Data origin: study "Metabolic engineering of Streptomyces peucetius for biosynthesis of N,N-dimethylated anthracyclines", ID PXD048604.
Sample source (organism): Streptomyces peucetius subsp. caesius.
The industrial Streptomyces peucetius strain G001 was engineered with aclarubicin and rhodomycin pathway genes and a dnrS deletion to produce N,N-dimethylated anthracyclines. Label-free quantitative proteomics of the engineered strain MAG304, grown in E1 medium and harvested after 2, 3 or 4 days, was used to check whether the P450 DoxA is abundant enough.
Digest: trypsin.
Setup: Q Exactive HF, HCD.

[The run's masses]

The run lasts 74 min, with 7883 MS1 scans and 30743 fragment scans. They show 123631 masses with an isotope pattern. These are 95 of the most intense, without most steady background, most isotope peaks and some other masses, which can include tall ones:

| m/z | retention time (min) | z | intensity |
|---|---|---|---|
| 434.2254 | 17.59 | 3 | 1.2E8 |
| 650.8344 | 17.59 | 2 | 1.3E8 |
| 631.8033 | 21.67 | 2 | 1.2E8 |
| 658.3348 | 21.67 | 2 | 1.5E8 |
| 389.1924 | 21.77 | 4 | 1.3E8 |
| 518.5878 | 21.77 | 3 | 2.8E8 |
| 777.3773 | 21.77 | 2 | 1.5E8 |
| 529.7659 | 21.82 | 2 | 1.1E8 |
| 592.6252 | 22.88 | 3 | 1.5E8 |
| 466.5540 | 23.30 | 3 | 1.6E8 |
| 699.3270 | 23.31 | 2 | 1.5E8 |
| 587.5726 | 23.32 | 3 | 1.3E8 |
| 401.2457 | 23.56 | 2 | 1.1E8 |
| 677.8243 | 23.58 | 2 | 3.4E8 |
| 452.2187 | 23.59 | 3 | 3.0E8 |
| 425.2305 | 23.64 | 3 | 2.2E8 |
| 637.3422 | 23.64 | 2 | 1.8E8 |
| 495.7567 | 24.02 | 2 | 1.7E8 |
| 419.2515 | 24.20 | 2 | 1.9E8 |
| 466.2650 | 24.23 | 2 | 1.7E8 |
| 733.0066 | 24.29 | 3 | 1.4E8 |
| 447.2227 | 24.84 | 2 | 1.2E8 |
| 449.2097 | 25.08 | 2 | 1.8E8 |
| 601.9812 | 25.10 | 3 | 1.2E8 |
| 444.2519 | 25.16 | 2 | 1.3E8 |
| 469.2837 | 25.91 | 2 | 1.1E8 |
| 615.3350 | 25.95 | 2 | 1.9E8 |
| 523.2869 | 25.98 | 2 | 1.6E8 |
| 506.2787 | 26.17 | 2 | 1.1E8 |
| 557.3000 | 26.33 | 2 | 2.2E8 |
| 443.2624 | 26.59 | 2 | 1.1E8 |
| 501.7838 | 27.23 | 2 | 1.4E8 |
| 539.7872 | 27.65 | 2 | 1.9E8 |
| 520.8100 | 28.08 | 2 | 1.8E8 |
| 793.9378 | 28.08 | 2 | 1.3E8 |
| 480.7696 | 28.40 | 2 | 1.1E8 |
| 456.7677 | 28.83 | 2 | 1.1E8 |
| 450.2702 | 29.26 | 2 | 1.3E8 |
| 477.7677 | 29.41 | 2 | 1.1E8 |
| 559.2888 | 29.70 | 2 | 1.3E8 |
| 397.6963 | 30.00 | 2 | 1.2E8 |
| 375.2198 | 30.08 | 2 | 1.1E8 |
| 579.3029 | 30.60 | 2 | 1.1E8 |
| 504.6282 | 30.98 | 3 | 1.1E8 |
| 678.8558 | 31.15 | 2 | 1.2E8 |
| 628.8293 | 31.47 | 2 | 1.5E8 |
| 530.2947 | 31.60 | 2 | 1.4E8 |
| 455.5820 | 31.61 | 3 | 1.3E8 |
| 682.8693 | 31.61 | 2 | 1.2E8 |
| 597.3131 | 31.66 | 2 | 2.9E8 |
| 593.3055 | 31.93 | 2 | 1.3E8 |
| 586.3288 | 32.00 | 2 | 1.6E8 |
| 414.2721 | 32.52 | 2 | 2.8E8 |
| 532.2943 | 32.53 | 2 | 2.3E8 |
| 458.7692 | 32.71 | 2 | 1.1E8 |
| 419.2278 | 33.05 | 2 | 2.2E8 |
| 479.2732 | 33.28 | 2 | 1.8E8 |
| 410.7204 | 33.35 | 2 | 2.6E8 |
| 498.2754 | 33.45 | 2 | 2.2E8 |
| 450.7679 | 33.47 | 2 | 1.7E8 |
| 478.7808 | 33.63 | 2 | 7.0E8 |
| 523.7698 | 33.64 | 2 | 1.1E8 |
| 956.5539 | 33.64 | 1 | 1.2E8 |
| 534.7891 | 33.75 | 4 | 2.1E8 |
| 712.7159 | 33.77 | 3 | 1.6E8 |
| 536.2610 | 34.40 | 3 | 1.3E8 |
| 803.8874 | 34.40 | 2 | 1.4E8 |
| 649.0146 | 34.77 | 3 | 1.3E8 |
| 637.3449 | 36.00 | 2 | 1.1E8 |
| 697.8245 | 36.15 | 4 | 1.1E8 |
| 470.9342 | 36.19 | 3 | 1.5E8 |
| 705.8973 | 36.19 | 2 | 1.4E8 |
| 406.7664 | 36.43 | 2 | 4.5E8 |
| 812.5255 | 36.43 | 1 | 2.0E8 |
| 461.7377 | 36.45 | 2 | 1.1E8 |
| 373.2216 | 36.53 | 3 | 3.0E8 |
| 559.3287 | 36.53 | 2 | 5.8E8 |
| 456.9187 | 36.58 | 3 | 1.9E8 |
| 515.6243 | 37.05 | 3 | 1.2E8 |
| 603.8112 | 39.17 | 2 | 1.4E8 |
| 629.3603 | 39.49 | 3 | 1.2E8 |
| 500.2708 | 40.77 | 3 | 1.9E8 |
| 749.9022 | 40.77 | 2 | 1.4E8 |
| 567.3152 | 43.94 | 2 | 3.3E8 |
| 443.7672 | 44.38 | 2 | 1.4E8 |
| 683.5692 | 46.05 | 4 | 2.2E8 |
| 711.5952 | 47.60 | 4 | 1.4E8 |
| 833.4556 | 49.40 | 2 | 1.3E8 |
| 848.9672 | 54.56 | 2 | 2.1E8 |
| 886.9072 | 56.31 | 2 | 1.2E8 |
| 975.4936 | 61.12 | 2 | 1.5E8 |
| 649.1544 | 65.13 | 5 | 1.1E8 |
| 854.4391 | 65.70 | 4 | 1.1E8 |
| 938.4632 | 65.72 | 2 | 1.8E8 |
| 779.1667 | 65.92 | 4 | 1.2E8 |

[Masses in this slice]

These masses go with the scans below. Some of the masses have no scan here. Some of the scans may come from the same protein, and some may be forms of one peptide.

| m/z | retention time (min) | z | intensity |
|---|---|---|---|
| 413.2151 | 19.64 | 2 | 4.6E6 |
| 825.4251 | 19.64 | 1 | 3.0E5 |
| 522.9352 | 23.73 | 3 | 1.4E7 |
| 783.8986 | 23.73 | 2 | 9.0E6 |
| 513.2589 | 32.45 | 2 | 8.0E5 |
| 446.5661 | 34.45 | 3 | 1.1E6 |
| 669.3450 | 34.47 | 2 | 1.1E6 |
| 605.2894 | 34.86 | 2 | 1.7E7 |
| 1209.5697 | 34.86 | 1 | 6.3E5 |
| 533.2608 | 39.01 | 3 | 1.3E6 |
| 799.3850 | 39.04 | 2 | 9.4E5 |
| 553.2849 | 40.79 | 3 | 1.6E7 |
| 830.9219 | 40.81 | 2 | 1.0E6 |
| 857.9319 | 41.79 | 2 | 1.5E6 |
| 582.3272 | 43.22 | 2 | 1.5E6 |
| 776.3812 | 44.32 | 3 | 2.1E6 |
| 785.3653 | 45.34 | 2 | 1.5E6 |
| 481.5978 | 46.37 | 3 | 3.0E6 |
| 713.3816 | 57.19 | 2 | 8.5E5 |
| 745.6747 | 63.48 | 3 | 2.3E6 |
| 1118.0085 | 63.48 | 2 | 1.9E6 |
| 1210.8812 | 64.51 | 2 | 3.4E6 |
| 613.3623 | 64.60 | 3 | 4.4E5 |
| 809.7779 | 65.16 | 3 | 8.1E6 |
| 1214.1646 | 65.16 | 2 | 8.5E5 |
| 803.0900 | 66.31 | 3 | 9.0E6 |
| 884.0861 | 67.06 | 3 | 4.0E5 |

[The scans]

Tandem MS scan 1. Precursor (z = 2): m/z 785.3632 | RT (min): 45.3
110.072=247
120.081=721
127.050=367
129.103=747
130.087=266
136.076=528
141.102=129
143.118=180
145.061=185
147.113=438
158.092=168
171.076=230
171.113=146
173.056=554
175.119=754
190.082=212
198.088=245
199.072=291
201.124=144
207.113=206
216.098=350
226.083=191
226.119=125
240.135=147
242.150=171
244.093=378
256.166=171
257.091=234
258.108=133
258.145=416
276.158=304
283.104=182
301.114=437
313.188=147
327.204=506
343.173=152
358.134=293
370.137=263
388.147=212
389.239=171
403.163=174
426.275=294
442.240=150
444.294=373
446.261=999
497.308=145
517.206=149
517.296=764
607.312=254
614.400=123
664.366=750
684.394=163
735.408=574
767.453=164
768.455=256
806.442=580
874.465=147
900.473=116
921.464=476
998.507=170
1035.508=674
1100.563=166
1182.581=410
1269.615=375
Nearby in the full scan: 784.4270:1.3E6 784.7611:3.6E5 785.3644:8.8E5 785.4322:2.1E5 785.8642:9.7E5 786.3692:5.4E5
Candidates, best first:
#1 GDQSFNDAAFAGLEK (0.99)
Fragment ions:
120.08,F immonium
129.10,y1-H2O
130.09,y1-NH3
143.12,internal-GL-CO
145.06,a2
147.11,y1
171.11,internal-GL
173.06,b2
198.09,internal-QS-H2O
216.10,internal-QS
242.15,internal-AGL
244.09,internal-DQ
258.11,internal-DAA
258.15,y2-H2O
276.16,y2
283.10,b3-H2O
301.11,b3
370.14,b4-H2O
388.15,b4
389.24,y3
446.26,y4
517.21,b5-H2O
517.30,y5
664.37,y6
735.41,y7
806.44,y8
921.46,y9
1035.51,y10
1182.58,y11
1269.62,y12

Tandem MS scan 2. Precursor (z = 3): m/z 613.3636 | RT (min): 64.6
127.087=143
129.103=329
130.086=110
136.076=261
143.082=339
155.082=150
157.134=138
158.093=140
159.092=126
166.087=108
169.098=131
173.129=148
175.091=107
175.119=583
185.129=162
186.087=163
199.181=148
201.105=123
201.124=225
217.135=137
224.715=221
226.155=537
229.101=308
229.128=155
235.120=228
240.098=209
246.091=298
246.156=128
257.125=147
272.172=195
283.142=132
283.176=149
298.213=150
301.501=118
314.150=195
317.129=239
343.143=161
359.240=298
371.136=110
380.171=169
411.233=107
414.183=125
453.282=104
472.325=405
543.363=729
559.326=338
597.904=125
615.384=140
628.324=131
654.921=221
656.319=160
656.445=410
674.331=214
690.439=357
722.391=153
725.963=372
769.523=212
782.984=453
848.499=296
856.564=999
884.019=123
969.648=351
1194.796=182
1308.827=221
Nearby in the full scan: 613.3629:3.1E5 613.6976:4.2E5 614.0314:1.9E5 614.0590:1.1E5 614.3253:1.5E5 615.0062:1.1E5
Candidates, best first:
#1 AAMNAAGGPKISLLALLAR (0.99)
Source protein: Dihydrolipoamide acetyltransferase component of pyruvate dehydrogenase complex (OGH68_18890, A0ABY6I8J4)
Fragment ions:
127.09,internal-GP-CO
143.08,b2
155.08,internal-GP
157.13,internal-LA-CO
158.09,y1-NH3
173.13,internal-IS-CO
175.12,y1
185.13,internal-LA
186.09,internal-NA
201.12,internal-IS
226.16,internal-PK
229.13,y2-NH3
246.09,internal-MN
246.16,y2
257.13,internal-NAA
283.14,internal-AGGP
283.18,internal-GPK
298.21,internal-LLA
317.13,internal-AMN
359.24,y3
371.14,b4-NH3
472.33,y4
543.36,y5
597.90,y11²⁺
654.92,y13²⁺
656.45,y6
690.44,y14²⁺
725.96,y15²⁺
769.52,y7
782.98,y16²⁺
848.50,y17²⁺
856.56,y8
884.02,y18²⁺
969.65,y9
1194.80,y11
1308.83,y13

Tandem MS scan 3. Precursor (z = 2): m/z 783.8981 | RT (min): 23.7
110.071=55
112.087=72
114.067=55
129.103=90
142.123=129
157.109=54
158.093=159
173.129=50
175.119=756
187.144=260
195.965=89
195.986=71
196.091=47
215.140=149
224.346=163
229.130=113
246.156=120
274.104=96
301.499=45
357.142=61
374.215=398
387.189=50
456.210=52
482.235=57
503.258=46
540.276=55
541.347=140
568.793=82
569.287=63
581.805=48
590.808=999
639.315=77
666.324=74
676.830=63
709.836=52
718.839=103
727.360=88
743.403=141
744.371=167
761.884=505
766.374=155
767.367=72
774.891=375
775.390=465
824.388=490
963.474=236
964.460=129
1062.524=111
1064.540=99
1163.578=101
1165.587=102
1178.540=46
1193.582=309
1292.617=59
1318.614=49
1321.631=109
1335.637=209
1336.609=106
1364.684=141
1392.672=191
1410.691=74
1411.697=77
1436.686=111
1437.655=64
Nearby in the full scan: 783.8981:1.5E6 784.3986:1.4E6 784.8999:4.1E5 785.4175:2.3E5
Candidates, best first:
#1 ITGDTVRGTYEQAR (0.99)
Fragment ions:
112.09,R-NH3 immonium
157.11,y1-H2O
158.09,y1-NH3
175.12,y1
187.14,a2
215.14,b2
229.13,y2-NH3
246.16,y2
274.10,internal-TGD
374.22,y3
387.19,b4
482.24,y8-NH3²⁺
503.26,y4
540.28,y9²⁺
569.29,b6-H2O
581.81,y10-H2O²⁺
590.81,y10²⁺
639.32,y11-H2O²⁺
666.32,y5
676.83,y12²⁺
718.84,y13-NH3²⁺
727.36,y13²⁺
743.40,b7
767.37,y6
774.89,parent-H2O²⁺
775.39,parent-NH3²⁺
824.39,y7
963.47,y8-NH3
1062.52,y9-NH3
1064.54,b10
1163.58,y10-NH3
1165.59,a11
1193.58,b11
1321.63,b12
1335.64,y12-NH3
1364.68,a13
1392.67,b13
1436.69,y13-NH3

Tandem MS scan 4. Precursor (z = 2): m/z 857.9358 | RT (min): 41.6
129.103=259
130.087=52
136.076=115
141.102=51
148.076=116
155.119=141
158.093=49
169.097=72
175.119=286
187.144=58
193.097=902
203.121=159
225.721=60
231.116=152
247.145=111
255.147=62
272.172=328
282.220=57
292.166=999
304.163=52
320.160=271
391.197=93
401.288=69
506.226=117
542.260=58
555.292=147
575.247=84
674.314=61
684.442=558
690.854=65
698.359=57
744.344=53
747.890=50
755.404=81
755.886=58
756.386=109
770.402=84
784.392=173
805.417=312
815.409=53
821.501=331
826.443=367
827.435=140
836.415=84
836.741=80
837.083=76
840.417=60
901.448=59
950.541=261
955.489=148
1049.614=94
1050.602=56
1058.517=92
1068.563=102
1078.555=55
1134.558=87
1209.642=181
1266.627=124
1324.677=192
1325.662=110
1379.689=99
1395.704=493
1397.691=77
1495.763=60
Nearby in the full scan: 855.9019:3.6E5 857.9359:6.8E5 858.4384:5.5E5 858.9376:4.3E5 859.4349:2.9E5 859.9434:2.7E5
Candidates, best first:
#1 [+57.0215]-YVADC[+57.0215]VEHPSVLLR (0.75)
Source protein: Dihydrolipoamide acetyltransferase component of pyruvate dehydrogenase complex (OGH68_18890, A0ABY6I8J4), if the peptide is right
Fragment ions:
136.08,Y immonium
158.09,y1-NH3
175.12,y1
193.10,a1
292.17,a2
320.16,b2
391.20,b3
401.29,y3
506.23,b4
684.44,y6
698.36,y12²⁺
747.89,y13²⁺
821.50,y7
950.54,y8
1049.61,y9
1209.64,y10
1324.68,y11
1395.70,y12

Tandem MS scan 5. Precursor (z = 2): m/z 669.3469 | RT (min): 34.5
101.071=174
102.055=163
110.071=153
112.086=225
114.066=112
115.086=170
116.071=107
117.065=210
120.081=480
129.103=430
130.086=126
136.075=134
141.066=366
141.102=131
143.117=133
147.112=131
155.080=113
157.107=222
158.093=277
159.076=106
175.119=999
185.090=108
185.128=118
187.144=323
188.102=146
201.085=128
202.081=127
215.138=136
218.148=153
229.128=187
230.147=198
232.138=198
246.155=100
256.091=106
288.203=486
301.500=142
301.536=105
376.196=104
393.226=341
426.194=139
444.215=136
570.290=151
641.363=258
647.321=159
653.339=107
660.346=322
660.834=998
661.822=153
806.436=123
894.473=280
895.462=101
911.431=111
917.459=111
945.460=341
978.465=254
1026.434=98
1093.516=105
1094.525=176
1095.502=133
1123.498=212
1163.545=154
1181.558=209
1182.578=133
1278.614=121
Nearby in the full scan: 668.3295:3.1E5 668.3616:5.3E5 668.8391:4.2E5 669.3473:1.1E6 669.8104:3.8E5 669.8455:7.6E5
Candidates, best first:
#1 RSAESLTAEFAR (0.90)
Source protein: Dihydrolipoamide acetyltransferase component of pyruvate dehydrogenase complex (OGH68_18890, A0ABY6I8J4)
Fragment ions:
102.06,E immonium
112.09,R-NH3 immonium
120.08,F immonium
157.11,y1-H2O
158.09,y1-NH3
175.12,y1
229.13,y2-NH3
246.16,y2
376.20,y3-NH3
393.23,y3
444.22,b4
660.35,parent-H2O²⁺
660.83,parent-NH3²⁺
894.47,y8
945.46,b9
1181.56,y11

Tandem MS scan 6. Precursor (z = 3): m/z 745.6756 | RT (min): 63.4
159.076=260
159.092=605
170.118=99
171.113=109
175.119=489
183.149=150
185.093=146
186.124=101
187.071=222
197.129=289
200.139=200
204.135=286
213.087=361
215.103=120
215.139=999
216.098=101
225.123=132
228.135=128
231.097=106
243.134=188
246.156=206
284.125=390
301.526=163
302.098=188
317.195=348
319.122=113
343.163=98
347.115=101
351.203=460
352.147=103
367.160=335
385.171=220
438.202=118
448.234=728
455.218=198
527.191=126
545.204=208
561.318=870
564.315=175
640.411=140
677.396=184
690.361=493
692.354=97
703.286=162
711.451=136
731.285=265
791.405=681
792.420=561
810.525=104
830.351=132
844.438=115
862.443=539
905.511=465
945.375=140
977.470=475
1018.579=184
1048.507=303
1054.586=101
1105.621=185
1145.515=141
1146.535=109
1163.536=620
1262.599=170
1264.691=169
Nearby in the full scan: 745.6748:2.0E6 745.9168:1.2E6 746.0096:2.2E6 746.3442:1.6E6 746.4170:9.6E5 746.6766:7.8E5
Candidates, best first:
#1 EIPDATC[+57.0215]WVDADATELMAAR (0.99)
Source protein: Dihydrolipoamide acetyltransferase component of pyruvate dehydrogenase complex (OGH68_18890, A0ABY6I8J4)
Fragment ions:
159.08,internal-DA-CO
159.09,W immonium
175.12,y1
185.09,internal-PD-CO
187.07,internal-DA
213.09,internal-PD
215.10,internal-VD
215.14,a2
225.12,b2-H2O
231.10,internal-TE
243.13,b2
246.16,y2
284.13,internal-PDA
302.10,internal-DAD
317.20,y3
319.12,internal-C[+57.0215]W-CO
347.12,internal-C[+57.0215]W
385.17,internal-PDAT
448.23,y4
455.22,b4
545.20,internal-PDATC[+57.0215]
561.32,y5
690.36,y6
731.29,internal-PDATC[+57.0215]W
791.41,y7
844.44,y8-H2O
862.44,y8
977.47,y9
1048.51,y10
1145.52,y11-H2O
1163.54,y11
1262.60,y12
Likely interfering peptide: LGTNSLLDINVFGK (2+), giving b2 171.11, y2 204.14, y3 351.20, y5 564.32, y6 677.40, y7 792.42, y8 905.51, y10 1105.62

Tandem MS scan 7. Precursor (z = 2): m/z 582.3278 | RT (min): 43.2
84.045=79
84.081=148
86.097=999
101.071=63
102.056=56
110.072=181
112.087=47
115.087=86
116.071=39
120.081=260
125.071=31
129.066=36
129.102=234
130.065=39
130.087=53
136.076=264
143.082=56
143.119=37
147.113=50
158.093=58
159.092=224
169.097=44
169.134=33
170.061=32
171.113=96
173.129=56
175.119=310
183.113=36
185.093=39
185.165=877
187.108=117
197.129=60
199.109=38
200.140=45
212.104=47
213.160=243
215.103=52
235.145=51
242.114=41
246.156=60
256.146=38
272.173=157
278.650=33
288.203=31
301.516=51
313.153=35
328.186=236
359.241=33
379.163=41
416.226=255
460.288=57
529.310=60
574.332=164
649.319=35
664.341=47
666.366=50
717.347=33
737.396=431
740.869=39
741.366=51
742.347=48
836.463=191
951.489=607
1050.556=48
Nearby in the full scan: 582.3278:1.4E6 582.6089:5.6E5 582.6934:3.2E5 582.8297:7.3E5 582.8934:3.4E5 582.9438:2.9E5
Candidates, best first:
#1 LVDVYNTLAR (0.99)
Source protein: FAD-binding oxidoreductase (OGH68_17030, A0ABY6I7X7)
Fragment ions:
86.10,L/I immonium
112.09,R-NH3 immonium
136.08,Y immonium
158.09,y1-NH3
175.12,y1
185.17,a2
187.11,internal-VD-CO
213.16,b2
215.10,internal-VD
246.16,y2
328.19,b3
359.24,y3
379.16,internal-YNT
460.29,y4
574.33,y5
737.40,y6
836.46,y7
951.49,y8
1050.56,y9

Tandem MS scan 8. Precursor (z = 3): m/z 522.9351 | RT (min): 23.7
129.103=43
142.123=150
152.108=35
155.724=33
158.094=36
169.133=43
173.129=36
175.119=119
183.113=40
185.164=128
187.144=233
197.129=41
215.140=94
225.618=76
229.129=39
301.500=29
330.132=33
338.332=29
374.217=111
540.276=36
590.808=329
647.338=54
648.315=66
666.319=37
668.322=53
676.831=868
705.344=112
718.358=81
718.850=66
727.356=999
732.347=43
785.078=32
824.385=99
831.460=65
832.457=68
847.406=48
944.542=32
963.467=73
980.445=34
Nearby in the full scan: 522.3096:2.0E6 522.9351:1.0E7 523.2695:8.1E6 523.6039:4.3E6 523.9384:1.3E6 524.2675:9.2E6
Same neutral mass as scan 3, in a different charge state and at about the same time. Recurring here: that scan's y1, y3, y5, y7, y9²⁺, y10²⁺, y12²⁺ and y13²⁺.
Candidates, best first:
#1 ITGDTVRGTYEQAR (0.99)
Fragment ions:
158.09,y1-NH3
175.12,y1
187.14,a2
197.13,b2-H2O
215.14,b2
229.13,y2-NH3
374.22,y3
540.28,y9²⁺
590.81,y10²⁺
648.32,y11²⁺
666.32,y5
668.32,y12-NH3²⁺
676.83,y12²⁺
718.36,y13-H2O²⁺
718.85,y13-NH3²⁺
727.36,y13²⁺
824.39,y7
963.47,y8-NH3

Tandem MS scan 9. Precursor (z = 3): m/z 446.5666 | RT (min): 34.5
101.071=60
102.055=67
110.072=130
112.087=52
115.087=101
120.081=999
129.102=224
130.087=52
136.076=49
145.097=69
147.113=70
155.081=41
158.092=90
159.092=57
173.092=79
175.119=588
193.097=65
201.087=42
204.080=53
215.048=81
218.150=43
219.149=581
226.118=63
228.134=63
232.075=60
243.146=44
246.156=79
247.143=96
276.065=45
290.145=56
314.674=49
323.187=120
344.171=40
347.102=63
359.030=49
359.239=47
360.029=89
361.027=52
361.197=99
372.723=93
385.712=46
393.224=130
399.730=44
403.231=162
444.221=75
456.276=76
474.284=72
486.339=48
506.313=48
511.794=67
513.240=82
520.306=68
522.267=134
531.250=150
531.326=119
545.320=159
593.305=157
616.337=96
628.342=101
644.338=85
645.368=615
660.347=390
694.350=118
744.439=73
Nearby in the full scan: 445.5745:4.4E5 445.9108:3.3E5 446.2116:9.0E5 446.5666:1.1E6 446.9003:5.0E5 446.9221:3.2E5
The same neutral mass as scan 5, at another charge and at about the same time. The peaks in common include that scan's b4, y1, y2 and y3.
Candidates, best first:
#1 RSAESLTAEFAR (0.99)
Source protein: Dihydrolipoamide acetyltransferase component of pyruvate dehydrogenase complex (OGH68_18890, A0ABY6I8J4)
Fragment ions:
102.06,E immonium
112.09,R-NH3 immonium
120.08,F immonium
158.09,b3²⁺
175.12,y1
246.16,y2
393.22,y3
444.22,b4
513.24,b5-H2O
522.27,y4
531.25,b5
593.31,y5
616.34,a6
644.34,b6
694.35,y6
Likely interfering peptide: AC[+57.0215]DALWR (2+), giving b2 232.08, b3 347.10, y2 361.20, y3 474.28, y4 545.32, y5 660.35

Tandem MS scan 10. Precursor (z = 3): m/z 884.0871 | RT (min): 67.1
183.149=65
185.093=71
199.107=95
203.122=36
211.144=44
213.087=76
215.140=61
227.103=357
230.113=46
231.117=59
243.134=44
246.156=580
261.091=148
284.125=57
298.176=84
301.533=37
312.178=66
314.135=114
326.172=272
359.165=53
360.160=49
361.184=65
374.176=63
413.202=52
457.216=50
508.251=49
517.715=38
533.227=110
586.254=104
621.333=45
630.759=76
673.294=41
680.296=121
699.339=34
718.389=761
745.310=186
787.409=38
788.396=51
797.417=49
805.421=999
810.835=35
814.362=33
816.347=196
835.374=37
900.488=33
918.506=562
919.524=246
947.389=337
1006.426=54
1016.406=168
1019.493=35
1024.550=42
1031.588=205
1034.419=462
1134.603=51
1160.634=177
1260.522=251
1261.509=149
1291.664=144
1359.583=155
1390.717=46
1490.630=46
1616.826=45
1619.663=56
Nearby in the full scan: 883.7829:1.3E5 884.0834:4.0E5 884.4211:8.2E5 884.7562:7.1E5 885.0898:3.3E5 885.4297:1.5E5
Candidates, best first:
#1 RSDSSPDAMSPEVMELLSPLFDAR (0.99)
Source protein: Tyrosine-protein phosphatase (OGH68_32885, A0ABY6IFI8)
Fragment ions:
183.15,internal-PL-CO
185.09,internal-SP
199.11,internal-PE-CO
203.12,internal-VM-CO
211.14,internal-PL
213.09,internal-PD
215.14,internal-EL-CO
227.10,internal-PE
231.12,internal-VM
243.13,internal-EL
246.16,y2
261.09,internal-ME
284.13,internal-PDA
298.18,internal-LSP
314.14,internal-SPE
326.17,internal-PEV
359.17,b3
360.16,internal-EVM
361.18,y3
374.18,internal-MEL
413.20,internal-SPEV
508.25,y4
517.72,b10²⁺
533.23,b5
586.25,internal-PEVME
621.33,y5
630.76,b12²⁺
680.30,b13²⁺
699.34,internal-PEVMEL
718.39,y6
745.31,b7
787.41,y7-H2O
788.40,y7-NH3
805.42,y7
816.35,b8
900.49,y8-H2O
918.51,y8
947.39,b9
1006.43,a10
1016.41,b10-H2O
1031.59,y9
1034.42,b10
1160.63,y10
1260.52,b12
1291.66,y11
1359.58,b13
1490.63,b14
1616.83,y14
1619.66,b15

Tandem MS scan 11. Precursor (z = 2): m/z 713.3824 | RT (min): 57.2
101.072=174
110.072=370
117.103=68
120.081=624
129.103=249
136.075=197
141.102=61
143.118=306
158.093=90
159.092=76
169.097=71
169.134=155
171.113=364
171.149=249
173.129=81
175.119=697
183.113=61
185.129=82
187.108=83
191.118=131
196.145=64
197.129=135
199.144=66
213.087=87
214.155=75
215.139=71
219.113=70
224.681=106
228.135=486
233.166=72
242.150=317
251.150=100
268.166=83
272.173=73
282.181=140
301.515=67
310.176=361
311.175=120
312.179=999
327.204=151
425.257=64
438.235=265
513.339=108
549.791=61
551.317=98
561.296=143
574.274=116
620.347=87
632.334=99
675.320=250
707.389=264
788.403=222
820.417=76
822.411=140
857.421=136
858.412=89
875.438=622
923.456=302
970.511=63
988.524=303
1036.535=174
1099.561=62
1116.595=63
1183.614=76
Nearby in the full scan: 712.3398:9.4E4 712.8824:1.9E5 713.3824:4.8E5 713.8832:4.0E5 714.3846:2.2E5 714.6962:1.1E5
Candidates, best first:
#1 [-17.0265]-QVVQLSLTFDHR (0.99)
Source protein: Dihydrolipoamide acetyltransferase component of pyruvate dehydrogenase complex (OGH68_18890, A0ABY6I8J4)
Fragment ions:
101.07,Q immonium
110.07,H immonium
120.08,F immonium
158.09,y1-NH3
171.15,internal-VV-CO
175.12,y1
183.11,a2
197.13,internal-LT-H2O
199.14,internal-VV
214.16,internal-QL-CO
215.14,internal-LT
228.14,internal-VQ
242.15,internal-QL
282.18,a3
310.18,b3
312.18,y2
327.20,internal-VVQ
438.24,b4
549.79,y9-H2O²⁺
551.32,b5
574.27,y4
620.35,b6-H2O
675.32,y5
788.40,y6
857.42,y7-H2O
858.41,y7-NH3
875.44,y7
970.51,y8-H2O
988.52,y8
1099.56,y9-NH3

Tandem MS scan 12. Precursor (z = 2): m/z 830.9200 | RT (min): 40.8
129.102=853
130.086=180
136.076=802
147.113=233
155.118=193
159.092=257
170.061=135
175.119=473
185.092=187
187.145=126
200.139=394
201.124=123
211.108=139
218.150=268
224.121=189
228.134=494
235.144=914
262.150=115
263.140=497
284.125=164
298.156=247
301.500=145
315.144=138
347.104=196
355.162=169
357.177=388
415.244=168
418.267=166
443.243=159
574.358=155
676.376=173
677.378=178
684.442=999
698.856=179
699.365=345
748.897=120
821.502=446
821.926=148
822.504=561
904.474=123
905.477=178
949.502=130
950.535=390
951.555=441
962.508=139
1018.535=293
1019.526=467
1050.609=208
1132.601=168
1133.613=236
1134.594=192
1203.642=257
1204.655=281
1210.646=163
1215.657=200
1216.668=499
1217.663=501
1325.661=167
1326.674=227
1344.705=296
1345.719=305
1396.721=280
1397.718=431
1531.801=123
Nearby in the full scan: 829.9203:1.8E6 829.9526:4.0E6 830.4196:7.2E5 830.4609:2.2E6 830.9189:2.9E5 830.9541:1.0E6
Candidates, best first:
#1 YVADC[+57.0215]VEHPSVLLR isolated at M+3 (0.75)
Source protein: Dihydrolipoamide acetyltransferase component of pyruvate dehydrogenase complex (OGH68_18890, A0ABY6I8J4), if the peptide is right
Fragment ions:
136.08,Y immonium
175.12,y1
235.14,a2
263.14,b2
347.10,internal-ADC[+57.0215]
684.44,y6
821.50,y7
822.50,y7 isotope

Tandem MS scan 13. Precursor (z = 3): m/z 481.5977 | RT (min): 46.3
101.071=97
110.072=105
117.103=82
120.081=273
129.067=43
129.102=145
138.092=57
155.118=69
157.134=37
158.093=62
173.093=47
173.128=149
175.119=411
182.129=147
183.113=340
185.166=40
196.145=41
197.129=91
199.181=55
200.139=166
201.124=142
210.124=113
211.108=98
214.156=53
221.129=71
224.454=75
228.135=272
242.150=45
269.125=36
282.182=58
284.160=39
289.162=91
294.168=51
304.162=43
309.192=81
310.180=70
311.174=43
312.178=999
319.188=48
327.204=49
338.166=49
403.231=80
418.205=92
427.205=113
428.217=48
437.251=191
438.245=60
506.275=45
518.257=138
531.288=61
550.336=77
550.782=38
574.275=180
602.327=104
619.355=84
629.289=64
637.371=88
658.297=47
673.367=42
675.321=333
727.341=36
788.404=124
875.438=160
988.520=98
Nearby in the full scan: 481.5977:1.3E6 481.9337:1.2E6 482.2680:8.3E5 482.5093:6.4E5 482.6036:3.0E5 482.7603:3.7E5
Relative to scan 11, this peptide measures about 17.02 Da heavier. Recurring here: that scan's y1, y2, y4, y5, y6, y7 and y8. Shifted by that mass: scan 11's b3 to 327.20.
Candidates, best first:
#1 QVVQLSLTFDHR (0.99)
Source protein: Dihydrolipoamide acetyltransferase component of pyruvate dehydrogenase complex (OGH68_18890, A0ABY6I8J4)
Fragment ions:
101.07,a1
110.07,H immonium
120.08,F immonium
158.09,y1-NH3
173.13,internal-LS-CO
175.12,y1
183.11,internal-LS-H2O
200.14,a2
201.12,internal-LS
210.12,b2-H2O
211.11,b2-NH3
214.16,internal-QL-CO
228.14,b2
242.15,internal-QL
294.17,y2-H2O
309.19,b3-H2O
310.18,b3-NH3
312.18,y2
327.20,b3
338.17,y5²⁺
427.21,y3
437.25,b4-H2O
550.34,b5-H2O
574.28,y4
637.37,b6-H2O
658.30,y5-NH3
675.32,y5
788.40,y6
875.44,y7
988.52,y8

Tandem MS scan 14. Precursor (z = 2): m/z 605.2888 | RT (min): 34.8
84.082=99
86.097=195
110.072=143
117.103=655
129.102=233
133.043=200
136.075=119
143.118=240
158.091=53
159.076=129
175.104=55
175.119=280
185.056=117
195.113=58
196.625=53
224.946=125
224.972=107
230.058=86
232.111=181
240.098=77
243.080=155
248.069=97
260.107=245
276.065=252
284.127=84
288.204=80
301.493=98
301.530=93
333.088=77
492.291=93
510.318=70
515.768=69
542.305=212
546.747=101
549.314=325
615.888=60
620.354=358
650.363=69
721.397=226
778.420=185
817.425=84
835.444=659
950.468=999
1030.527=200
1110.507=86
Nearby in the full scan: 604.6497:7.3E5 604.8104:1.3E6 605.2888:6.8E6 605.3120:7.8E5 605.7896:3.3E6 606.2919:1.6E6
Candidates, best first:
#1 VC[+57.0215]DGGTAGGFLR (0.99)
Source protein: Dihydrolipoamide acetyltransferase component of pyruvate dehydrogenase complex (OGH68_18890, A0ABY6I8J4)
Fragment ions:
86.10,L/I immonium
133.04,C(cam) immonium
158.09,y1-NH3
159.08,internal-GT
175.12,y1
232.11,a2
248.07,internal-C[+57.0215]D-CO
260.11,b2
276.07,internal-C[+57.0215]D
288.20,y2
333.09,internal-C[+57.0215]DG
492.29,y4
546.75,y11-H2O²⁺
549.31,y5
620.35,y6
721.40,y7
778.42,y8
817.43,y9-H2O
835.44,y9
950.47,y10
1110.51,y11

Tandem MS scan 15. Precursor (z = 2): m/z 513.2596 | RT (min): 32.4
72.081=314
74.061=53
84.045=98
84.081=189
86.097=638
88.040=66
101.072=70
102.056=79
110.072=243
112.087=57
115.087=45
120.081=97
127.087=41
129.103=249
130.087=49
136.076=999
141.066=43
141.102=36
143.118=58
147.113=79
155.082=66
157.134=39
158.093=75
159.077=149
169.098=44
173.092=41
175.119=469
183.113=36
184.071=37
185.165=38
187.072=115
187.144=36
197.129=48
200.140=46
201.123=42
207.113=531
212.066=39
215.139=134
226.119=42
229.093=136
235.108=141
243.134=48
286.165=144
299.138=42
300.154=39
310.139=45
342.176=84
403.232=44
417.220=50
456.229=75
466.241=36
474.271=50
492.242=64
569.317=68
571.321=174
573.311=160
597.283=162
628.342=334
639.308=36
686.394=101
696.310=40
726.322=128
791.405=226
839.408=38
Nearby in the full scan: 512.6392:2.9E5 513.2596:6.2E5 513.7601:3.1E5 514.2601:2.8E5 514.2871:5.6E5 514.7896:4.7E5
Candidates, best first:
#1 AYYGPALDR (0.99)
Source protein: FAD-binding oxidoreductase (OGH68_17030, A0ABY6I7X7)
Fragment ions:
86.10,L/I immonium
88.04,D immonium
112.09,R-NH3 immonium
127.09,internal-GP-CO
136.08,Y immonium
141.10,internal-PA-CO
155.08,internal-GP
158.09,y1-NH3
169.10,internal-PA
175.12,y1
207.11,a2
226.12,internal-GPA
235.11,b2
286.17,y5²⁺
300.15,internal-ALD
403.23,y3
474.27,y4
571.32,y5
628.34,y6
791.41,y7

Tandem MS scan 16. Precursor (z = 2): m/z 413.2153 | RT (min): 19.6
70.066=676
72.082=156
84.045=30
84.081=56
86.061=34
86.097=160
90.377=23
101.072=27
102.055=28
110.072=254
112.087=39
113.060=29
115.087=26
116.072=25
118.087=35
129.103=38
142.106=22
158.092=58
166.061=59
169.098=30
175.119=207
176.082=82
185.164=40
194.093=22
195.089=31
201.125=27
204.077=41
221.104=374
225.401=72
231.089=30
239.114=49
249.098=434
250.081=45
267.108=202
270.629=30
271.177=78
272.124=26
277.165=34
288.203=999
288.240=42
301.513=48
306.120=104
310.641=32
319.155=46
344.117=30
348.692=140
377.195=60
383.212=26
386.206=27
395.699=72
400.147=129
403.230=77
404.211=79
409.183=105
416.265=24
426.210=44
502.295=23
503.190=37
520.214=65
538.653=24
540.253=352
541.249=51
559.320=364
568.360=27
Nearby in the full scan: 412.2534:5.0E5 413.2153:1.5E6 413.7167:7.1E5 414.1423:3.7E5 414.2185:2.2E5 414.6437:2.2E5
Candidates, best first:
#1 EHGVDLR (0.99)
Source protein: Dihydrolipoamide acetyltransferase component of pyruvate dehydrogenase complex (OGH68_18890, A0ABY6I8J4)
Fragment ions:
72.08,V immonium
84.05,E-H2O immonium
86.10,L/I immonium
102.06,a1
110.07,H immonium
112.09,R-NH3 immonium
158.09,y1-NH3
175.12,y1
195.09,internal-HG
239.11,a2
249.10,b2-H2O
267.11,b2
271.18,y2-NH3
272.12,internal-GVD
288.20,y2
306.12,b3-H2O
348.69,y6²⁺
386.21,y3-NH3
403.23,y3
404.21,parent-H2O²⁺
409.18,internal-HGVD
502.30,y4
520.21,b5-H2O
559.32,y5

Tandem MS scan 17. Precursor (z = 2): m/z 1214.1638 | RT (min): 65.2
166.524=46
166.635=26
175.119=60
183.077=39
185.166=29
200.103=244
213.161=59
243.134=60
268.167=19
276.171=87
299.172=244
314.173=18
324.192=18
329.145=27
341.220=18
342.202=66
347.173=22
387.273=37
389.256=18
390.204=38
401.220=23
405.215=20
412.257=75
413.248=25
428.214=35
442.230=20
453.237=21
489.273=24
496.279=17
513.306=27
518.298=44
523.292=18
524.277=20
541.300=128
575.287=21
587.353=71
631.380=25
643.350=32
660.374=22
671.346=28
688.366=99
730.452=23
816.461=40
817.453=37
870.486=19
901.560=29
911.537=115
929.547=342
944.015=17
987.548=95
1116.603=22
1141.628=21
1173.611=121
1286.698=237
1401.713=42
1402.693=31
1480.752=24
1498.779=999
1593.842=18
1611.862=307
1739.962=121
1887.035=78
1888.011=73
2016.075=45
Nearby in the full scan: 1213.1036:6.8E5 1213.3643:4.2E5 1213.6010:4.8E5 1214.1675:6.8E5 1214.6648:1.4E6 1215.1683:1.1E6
Candidates, best first:
#1 AQVLEFKLPDLGEGLTEAEIVR (0.99)
Source protein: Dihydrolipoamide acetyltransferase component of pyruvate dehydrogenase complex (OGH68_18890, A0ABY6I8J4)
Fragment ions:
175.12,y1
183.08,b2-NH3
185.17,internal-VL-CO
200.10,b2
213.16,internal-VL
243.13,internal-LE
276.17,internal-FK
299.17,b3
314.17,internal-AEI
324.19,internal-VLE-H2O
341.22,internal-QVL
342.20,internal-VLE
387.27,y3
389.26,internal-FKL
390.20,internal-LEF
405.22,internal-EFK
412.26,b4
489.27,internal-VLEF
513.31,a5
518.30,internal-LEFK
523.29,b5-H2O
524.28,b5-NH3
541.30,b5
587.35,y5
660.37,a6
671.35,b6-NH3
688.37,b6
816.46,b7
870.49,y16²⁺
911.54,b8-H2O
929.55,b8
944.02,y17²⁺
987.55,y9
1116.60,y10
1141.63,b10
1173.61,y11
1286.70,y12
1401.71,y13
1498.78,y14
1593.84,b15-NH3
1611.86,y15
1739.96,y16
1887.04,y17
2016.08,y18

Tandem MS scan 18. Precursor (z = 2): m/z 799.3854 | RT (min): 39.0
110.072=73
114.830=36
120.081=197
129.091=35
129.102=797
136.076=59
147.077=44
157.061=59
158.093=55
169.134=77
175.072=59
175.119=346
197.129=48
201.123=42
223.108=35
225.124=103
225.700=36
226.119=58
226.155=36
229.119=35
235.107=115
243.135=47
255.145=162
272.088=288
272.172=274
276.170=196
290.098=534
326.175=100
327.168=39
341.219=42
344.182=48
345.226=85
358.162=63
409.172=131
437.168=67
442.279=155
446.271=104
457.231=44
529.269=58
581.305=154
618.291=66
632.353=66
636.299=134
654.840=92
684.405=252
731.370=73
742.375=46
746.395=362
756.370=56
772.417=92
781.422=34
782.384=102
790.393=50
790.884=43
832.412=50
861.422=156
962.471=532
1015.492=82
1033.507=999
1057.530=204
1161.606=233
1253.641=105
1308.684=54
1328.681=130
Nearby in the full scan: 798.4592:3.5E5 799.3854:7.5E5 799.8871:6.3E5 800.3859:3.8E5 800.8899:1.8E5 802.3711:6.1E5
Candidates, best first:
#1 SSDFKATDNWTGLR (0.99)
Fragment ions:
120.08,F immonium
147.08,a2
157.06,b2-H2O
158.09,y1-NH3
175.07,b2
175.12,y1
272.09,b3-H2O
276.17,internal-FK
290.10,b3
345.23,y3
409.17,a4
437.17,b4
446.27,y4
581.31,y10²⁺
618.29,b6-H2O
632.35,y5
636.30,b6
654.84,y11²⁺
746.40,y6
861.42,y7
962.47,y8
1015.49,y9-H2O
1033.51,y9
1161.61,y10

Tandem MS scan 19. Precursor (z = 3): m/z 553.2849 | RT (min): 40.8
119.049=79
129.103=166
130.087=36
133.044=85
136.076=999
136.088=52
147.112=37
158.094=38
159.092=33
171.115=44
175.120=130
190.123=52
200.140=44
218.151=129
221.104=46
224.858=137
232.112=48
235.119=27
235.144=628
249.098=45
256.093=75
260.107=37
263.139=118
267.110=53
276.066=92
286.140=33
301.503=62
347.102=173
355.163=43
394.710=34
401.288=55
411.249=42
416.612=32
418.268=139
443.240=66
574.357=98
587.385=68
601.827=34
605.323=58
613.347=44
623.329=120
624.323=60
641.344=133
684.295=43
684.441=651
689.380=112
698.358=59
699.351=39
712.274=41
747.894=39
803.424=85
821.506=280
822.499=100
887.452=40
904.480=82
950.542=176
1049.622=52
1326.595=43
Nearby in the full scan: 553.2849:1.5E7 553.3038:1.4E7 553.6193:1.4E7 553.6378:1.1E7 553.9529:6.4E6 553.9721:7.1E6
Candidates, best first:
#1 YVADC[+57.0215]VEHPSVLLR (0.99)
Source protein: Dihydrolipoamide acetyltransferase component of pyruvate dehydrogenase complex (OGH68_18890, A0ABY6I8J4)
Fragment ions:
133.04,C(cam) immonium
136.08,Y immonium
158.09,y1-NH3
171.12,internal-VA
175.12,y1
232.11,internal-C[+57.0215]V-CO
235.12,internal-HP
235.14,a2
249.10,internal-EH-H2O
260.11,internal-C[+57.0215]V
263.14,b2
267.11,internal-EH
276.07,internal-DC[+57.0215]
286.14,internal-VAD
347.10,internal-ADC[+57.0215]
401.29,y3
411.25,y7²⁺
587.39,y5
605.32,y10²⁺
684.44,y6
698.36,y12²⁺
747.89,y13²⁺
821.51,y7
950.54,y8
1049.62,y9
Likely interfering peptide: KWGAPTITNDGVSIAK (3+), giving y1 147.11, y2 218.15, y4 418.27, b4 443.24, y6 574.36, b6 641.34, y7 689.38, y8 803.42, y9 904.48

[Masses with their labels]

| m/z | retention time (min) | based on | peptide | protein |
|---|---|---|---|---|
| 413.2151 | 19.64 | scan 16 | EHGVDLR | Dihydrolipoamide acetyltransferase component of pyruvate dehydrogenase complex (A0ABY6I8J4) |
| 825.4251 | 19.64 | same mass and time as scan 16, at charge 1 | EHGVDLR | Dihydrolipoamide acetyltransferase component of pyruvate dehydrogenase complex (A0ABY6I8J4) |
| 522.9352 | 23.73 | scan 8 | ITGDTVRGTYEQAR | - |
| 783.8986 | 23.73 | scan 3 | ITGDTVRGTYEQAR | - |
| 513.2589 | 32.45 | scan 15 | AYYGPALDR | FAD-binding oxidoreductase (A0ABY6I7X7) |
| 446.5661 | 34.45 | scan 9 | RSAESLTAEFAR | Dihydrolipoamide acetyltransferase component of pyruvate dehydrogenase complex (A0ABY6I8J4) |
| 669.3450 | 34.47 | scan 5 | RSAESLTAEFAR | Dihydrolipoamide acetyltransferase component of pyruvate dehydrogenase complex (A0ABY6I8J4) |
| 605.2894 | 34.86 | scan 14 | VC[+57.0215]DGGTAGGFLR | Dihydrolipoamide acetyltransferase component of pyruvate dehydrogenase complex (A0ABY6I8J4) |
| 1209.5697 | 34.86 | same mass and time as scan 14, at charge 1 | VC[+57.0215]DGGTAGGFLR | Dihydrolipoamide acetyltransferase component of pyruvate dehydrogenase complex (A0ABY6I8J4) |
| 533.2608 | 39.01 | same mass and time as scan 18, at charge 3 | SSDFKATDNWTGLR | - |
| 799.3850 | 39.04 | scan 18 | SSDFKATDNWTGLR | - |
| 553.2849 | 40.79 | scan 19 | YVADC[+57.0215]VEHPSVLLR | Dihydrolipoamide acetyltransferase component of pyruvate dehydrogenase complex (A0ABY6I8J4) |
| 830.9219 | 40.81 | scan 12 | YVADC[+57.0215]VEHPSVLLR isolated at M+3 (uncertain) | Dihydrolipoamide acetyltransferase component of pyruvate dehydrogenase complex (A0ABY6I8J4), if the peptide is right |
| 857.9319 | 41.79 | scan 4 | [+57.0215]-YVADC[+57.0215]VEHPSVLLR (uncertain) | Dihydrolipoamide acetyltransferase component of pyruvate dehydrogenase complex (A0ABY6I8J4), if the peptide is right |
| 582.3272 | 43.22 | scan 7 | LVDVYNTLAR | FAD-binding oxidoreductase (A0ABY6I7X7) |
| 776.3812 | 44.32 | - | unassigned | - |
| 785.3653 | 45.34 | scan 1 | GDQSFNDAAFAGLEK | - |
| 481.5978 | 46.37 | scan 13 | QVVQLSLTFDHR | Dihydrolipoamide acetyltransferase component of pyruvate dehydrogenase complex (A0ABY6I8J4) |
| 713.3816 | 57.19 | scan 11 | [-17.0265]-QVVQLSLTFDHR | Dihydrolipoamide acetyltransferase component of pyruvate dehydrogenase complex (A0ABY6I8J4) |
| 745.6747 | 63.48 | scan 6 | EIPDATC[+57.0215]WVDADATELMAAR | Dihydrolipoamide acetyltransferase component of pyruvate dehydrogenase complex (A0ABY6I8J4) |
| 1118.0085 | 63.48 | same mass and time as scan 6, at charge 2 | EIPDATC[+57.0215]WVDADATELMAAR | Dihydrolipoamide acetyltransferase component of pyruvate dehydrogenase complex (A0ABY6I8J4) |
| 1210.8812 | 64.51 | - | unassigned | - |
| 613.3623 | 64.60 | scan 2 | AAMNAAGGPKISLLALLAR | Dihydrolipoamide acetyltransferase component of pyruvate dehydrogenase complex (A0ABY6I8J4) |
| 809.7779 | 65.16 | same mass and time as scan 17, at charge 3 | AQVLEFKLPDLGEGLTEAEIVR | Dihydrolipoamide acetyltransferase component of pyruvate dehydrogenase complex (A0ABY6I8J4) |
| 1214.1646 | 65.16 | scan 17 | AQVLEFKLPDLGEGLTEAEIVR | Dihydrolipoamide acetyltransferase component of pyruvate dehydrogenase complex (A0ABY6I8J4) |
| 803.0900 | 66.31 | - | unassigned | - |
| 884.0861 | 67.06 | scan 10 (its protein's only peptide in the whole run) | RSDSSPDAMSPEVMELLSPLFDAR | Tyrosine-protein phosphatase (A0ABY6IFI8) (rests on one peptide) |

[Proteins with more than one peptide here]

- Scans 2, 5, 6, 9, 11, 13, 14, 16, 17 and 19: 8 peptides of Dihydrolipoamide acetyltransferase component of pyruvate dehydrogenase complex (OGH68_18890, A0ABY6I8J4). These scans cover residues 2-23, 220-226, 291-329, 381-392 and 457-494 of its 496 residues. Scans 4 and 12 may belong here too.
- Scans 7 and 15: 2 peptides of FAD-binding oxidoreductase (OGH68_17030, A0ABY6I7X7). These scans cover residues 157-166 and 495-503 of its 523 residues.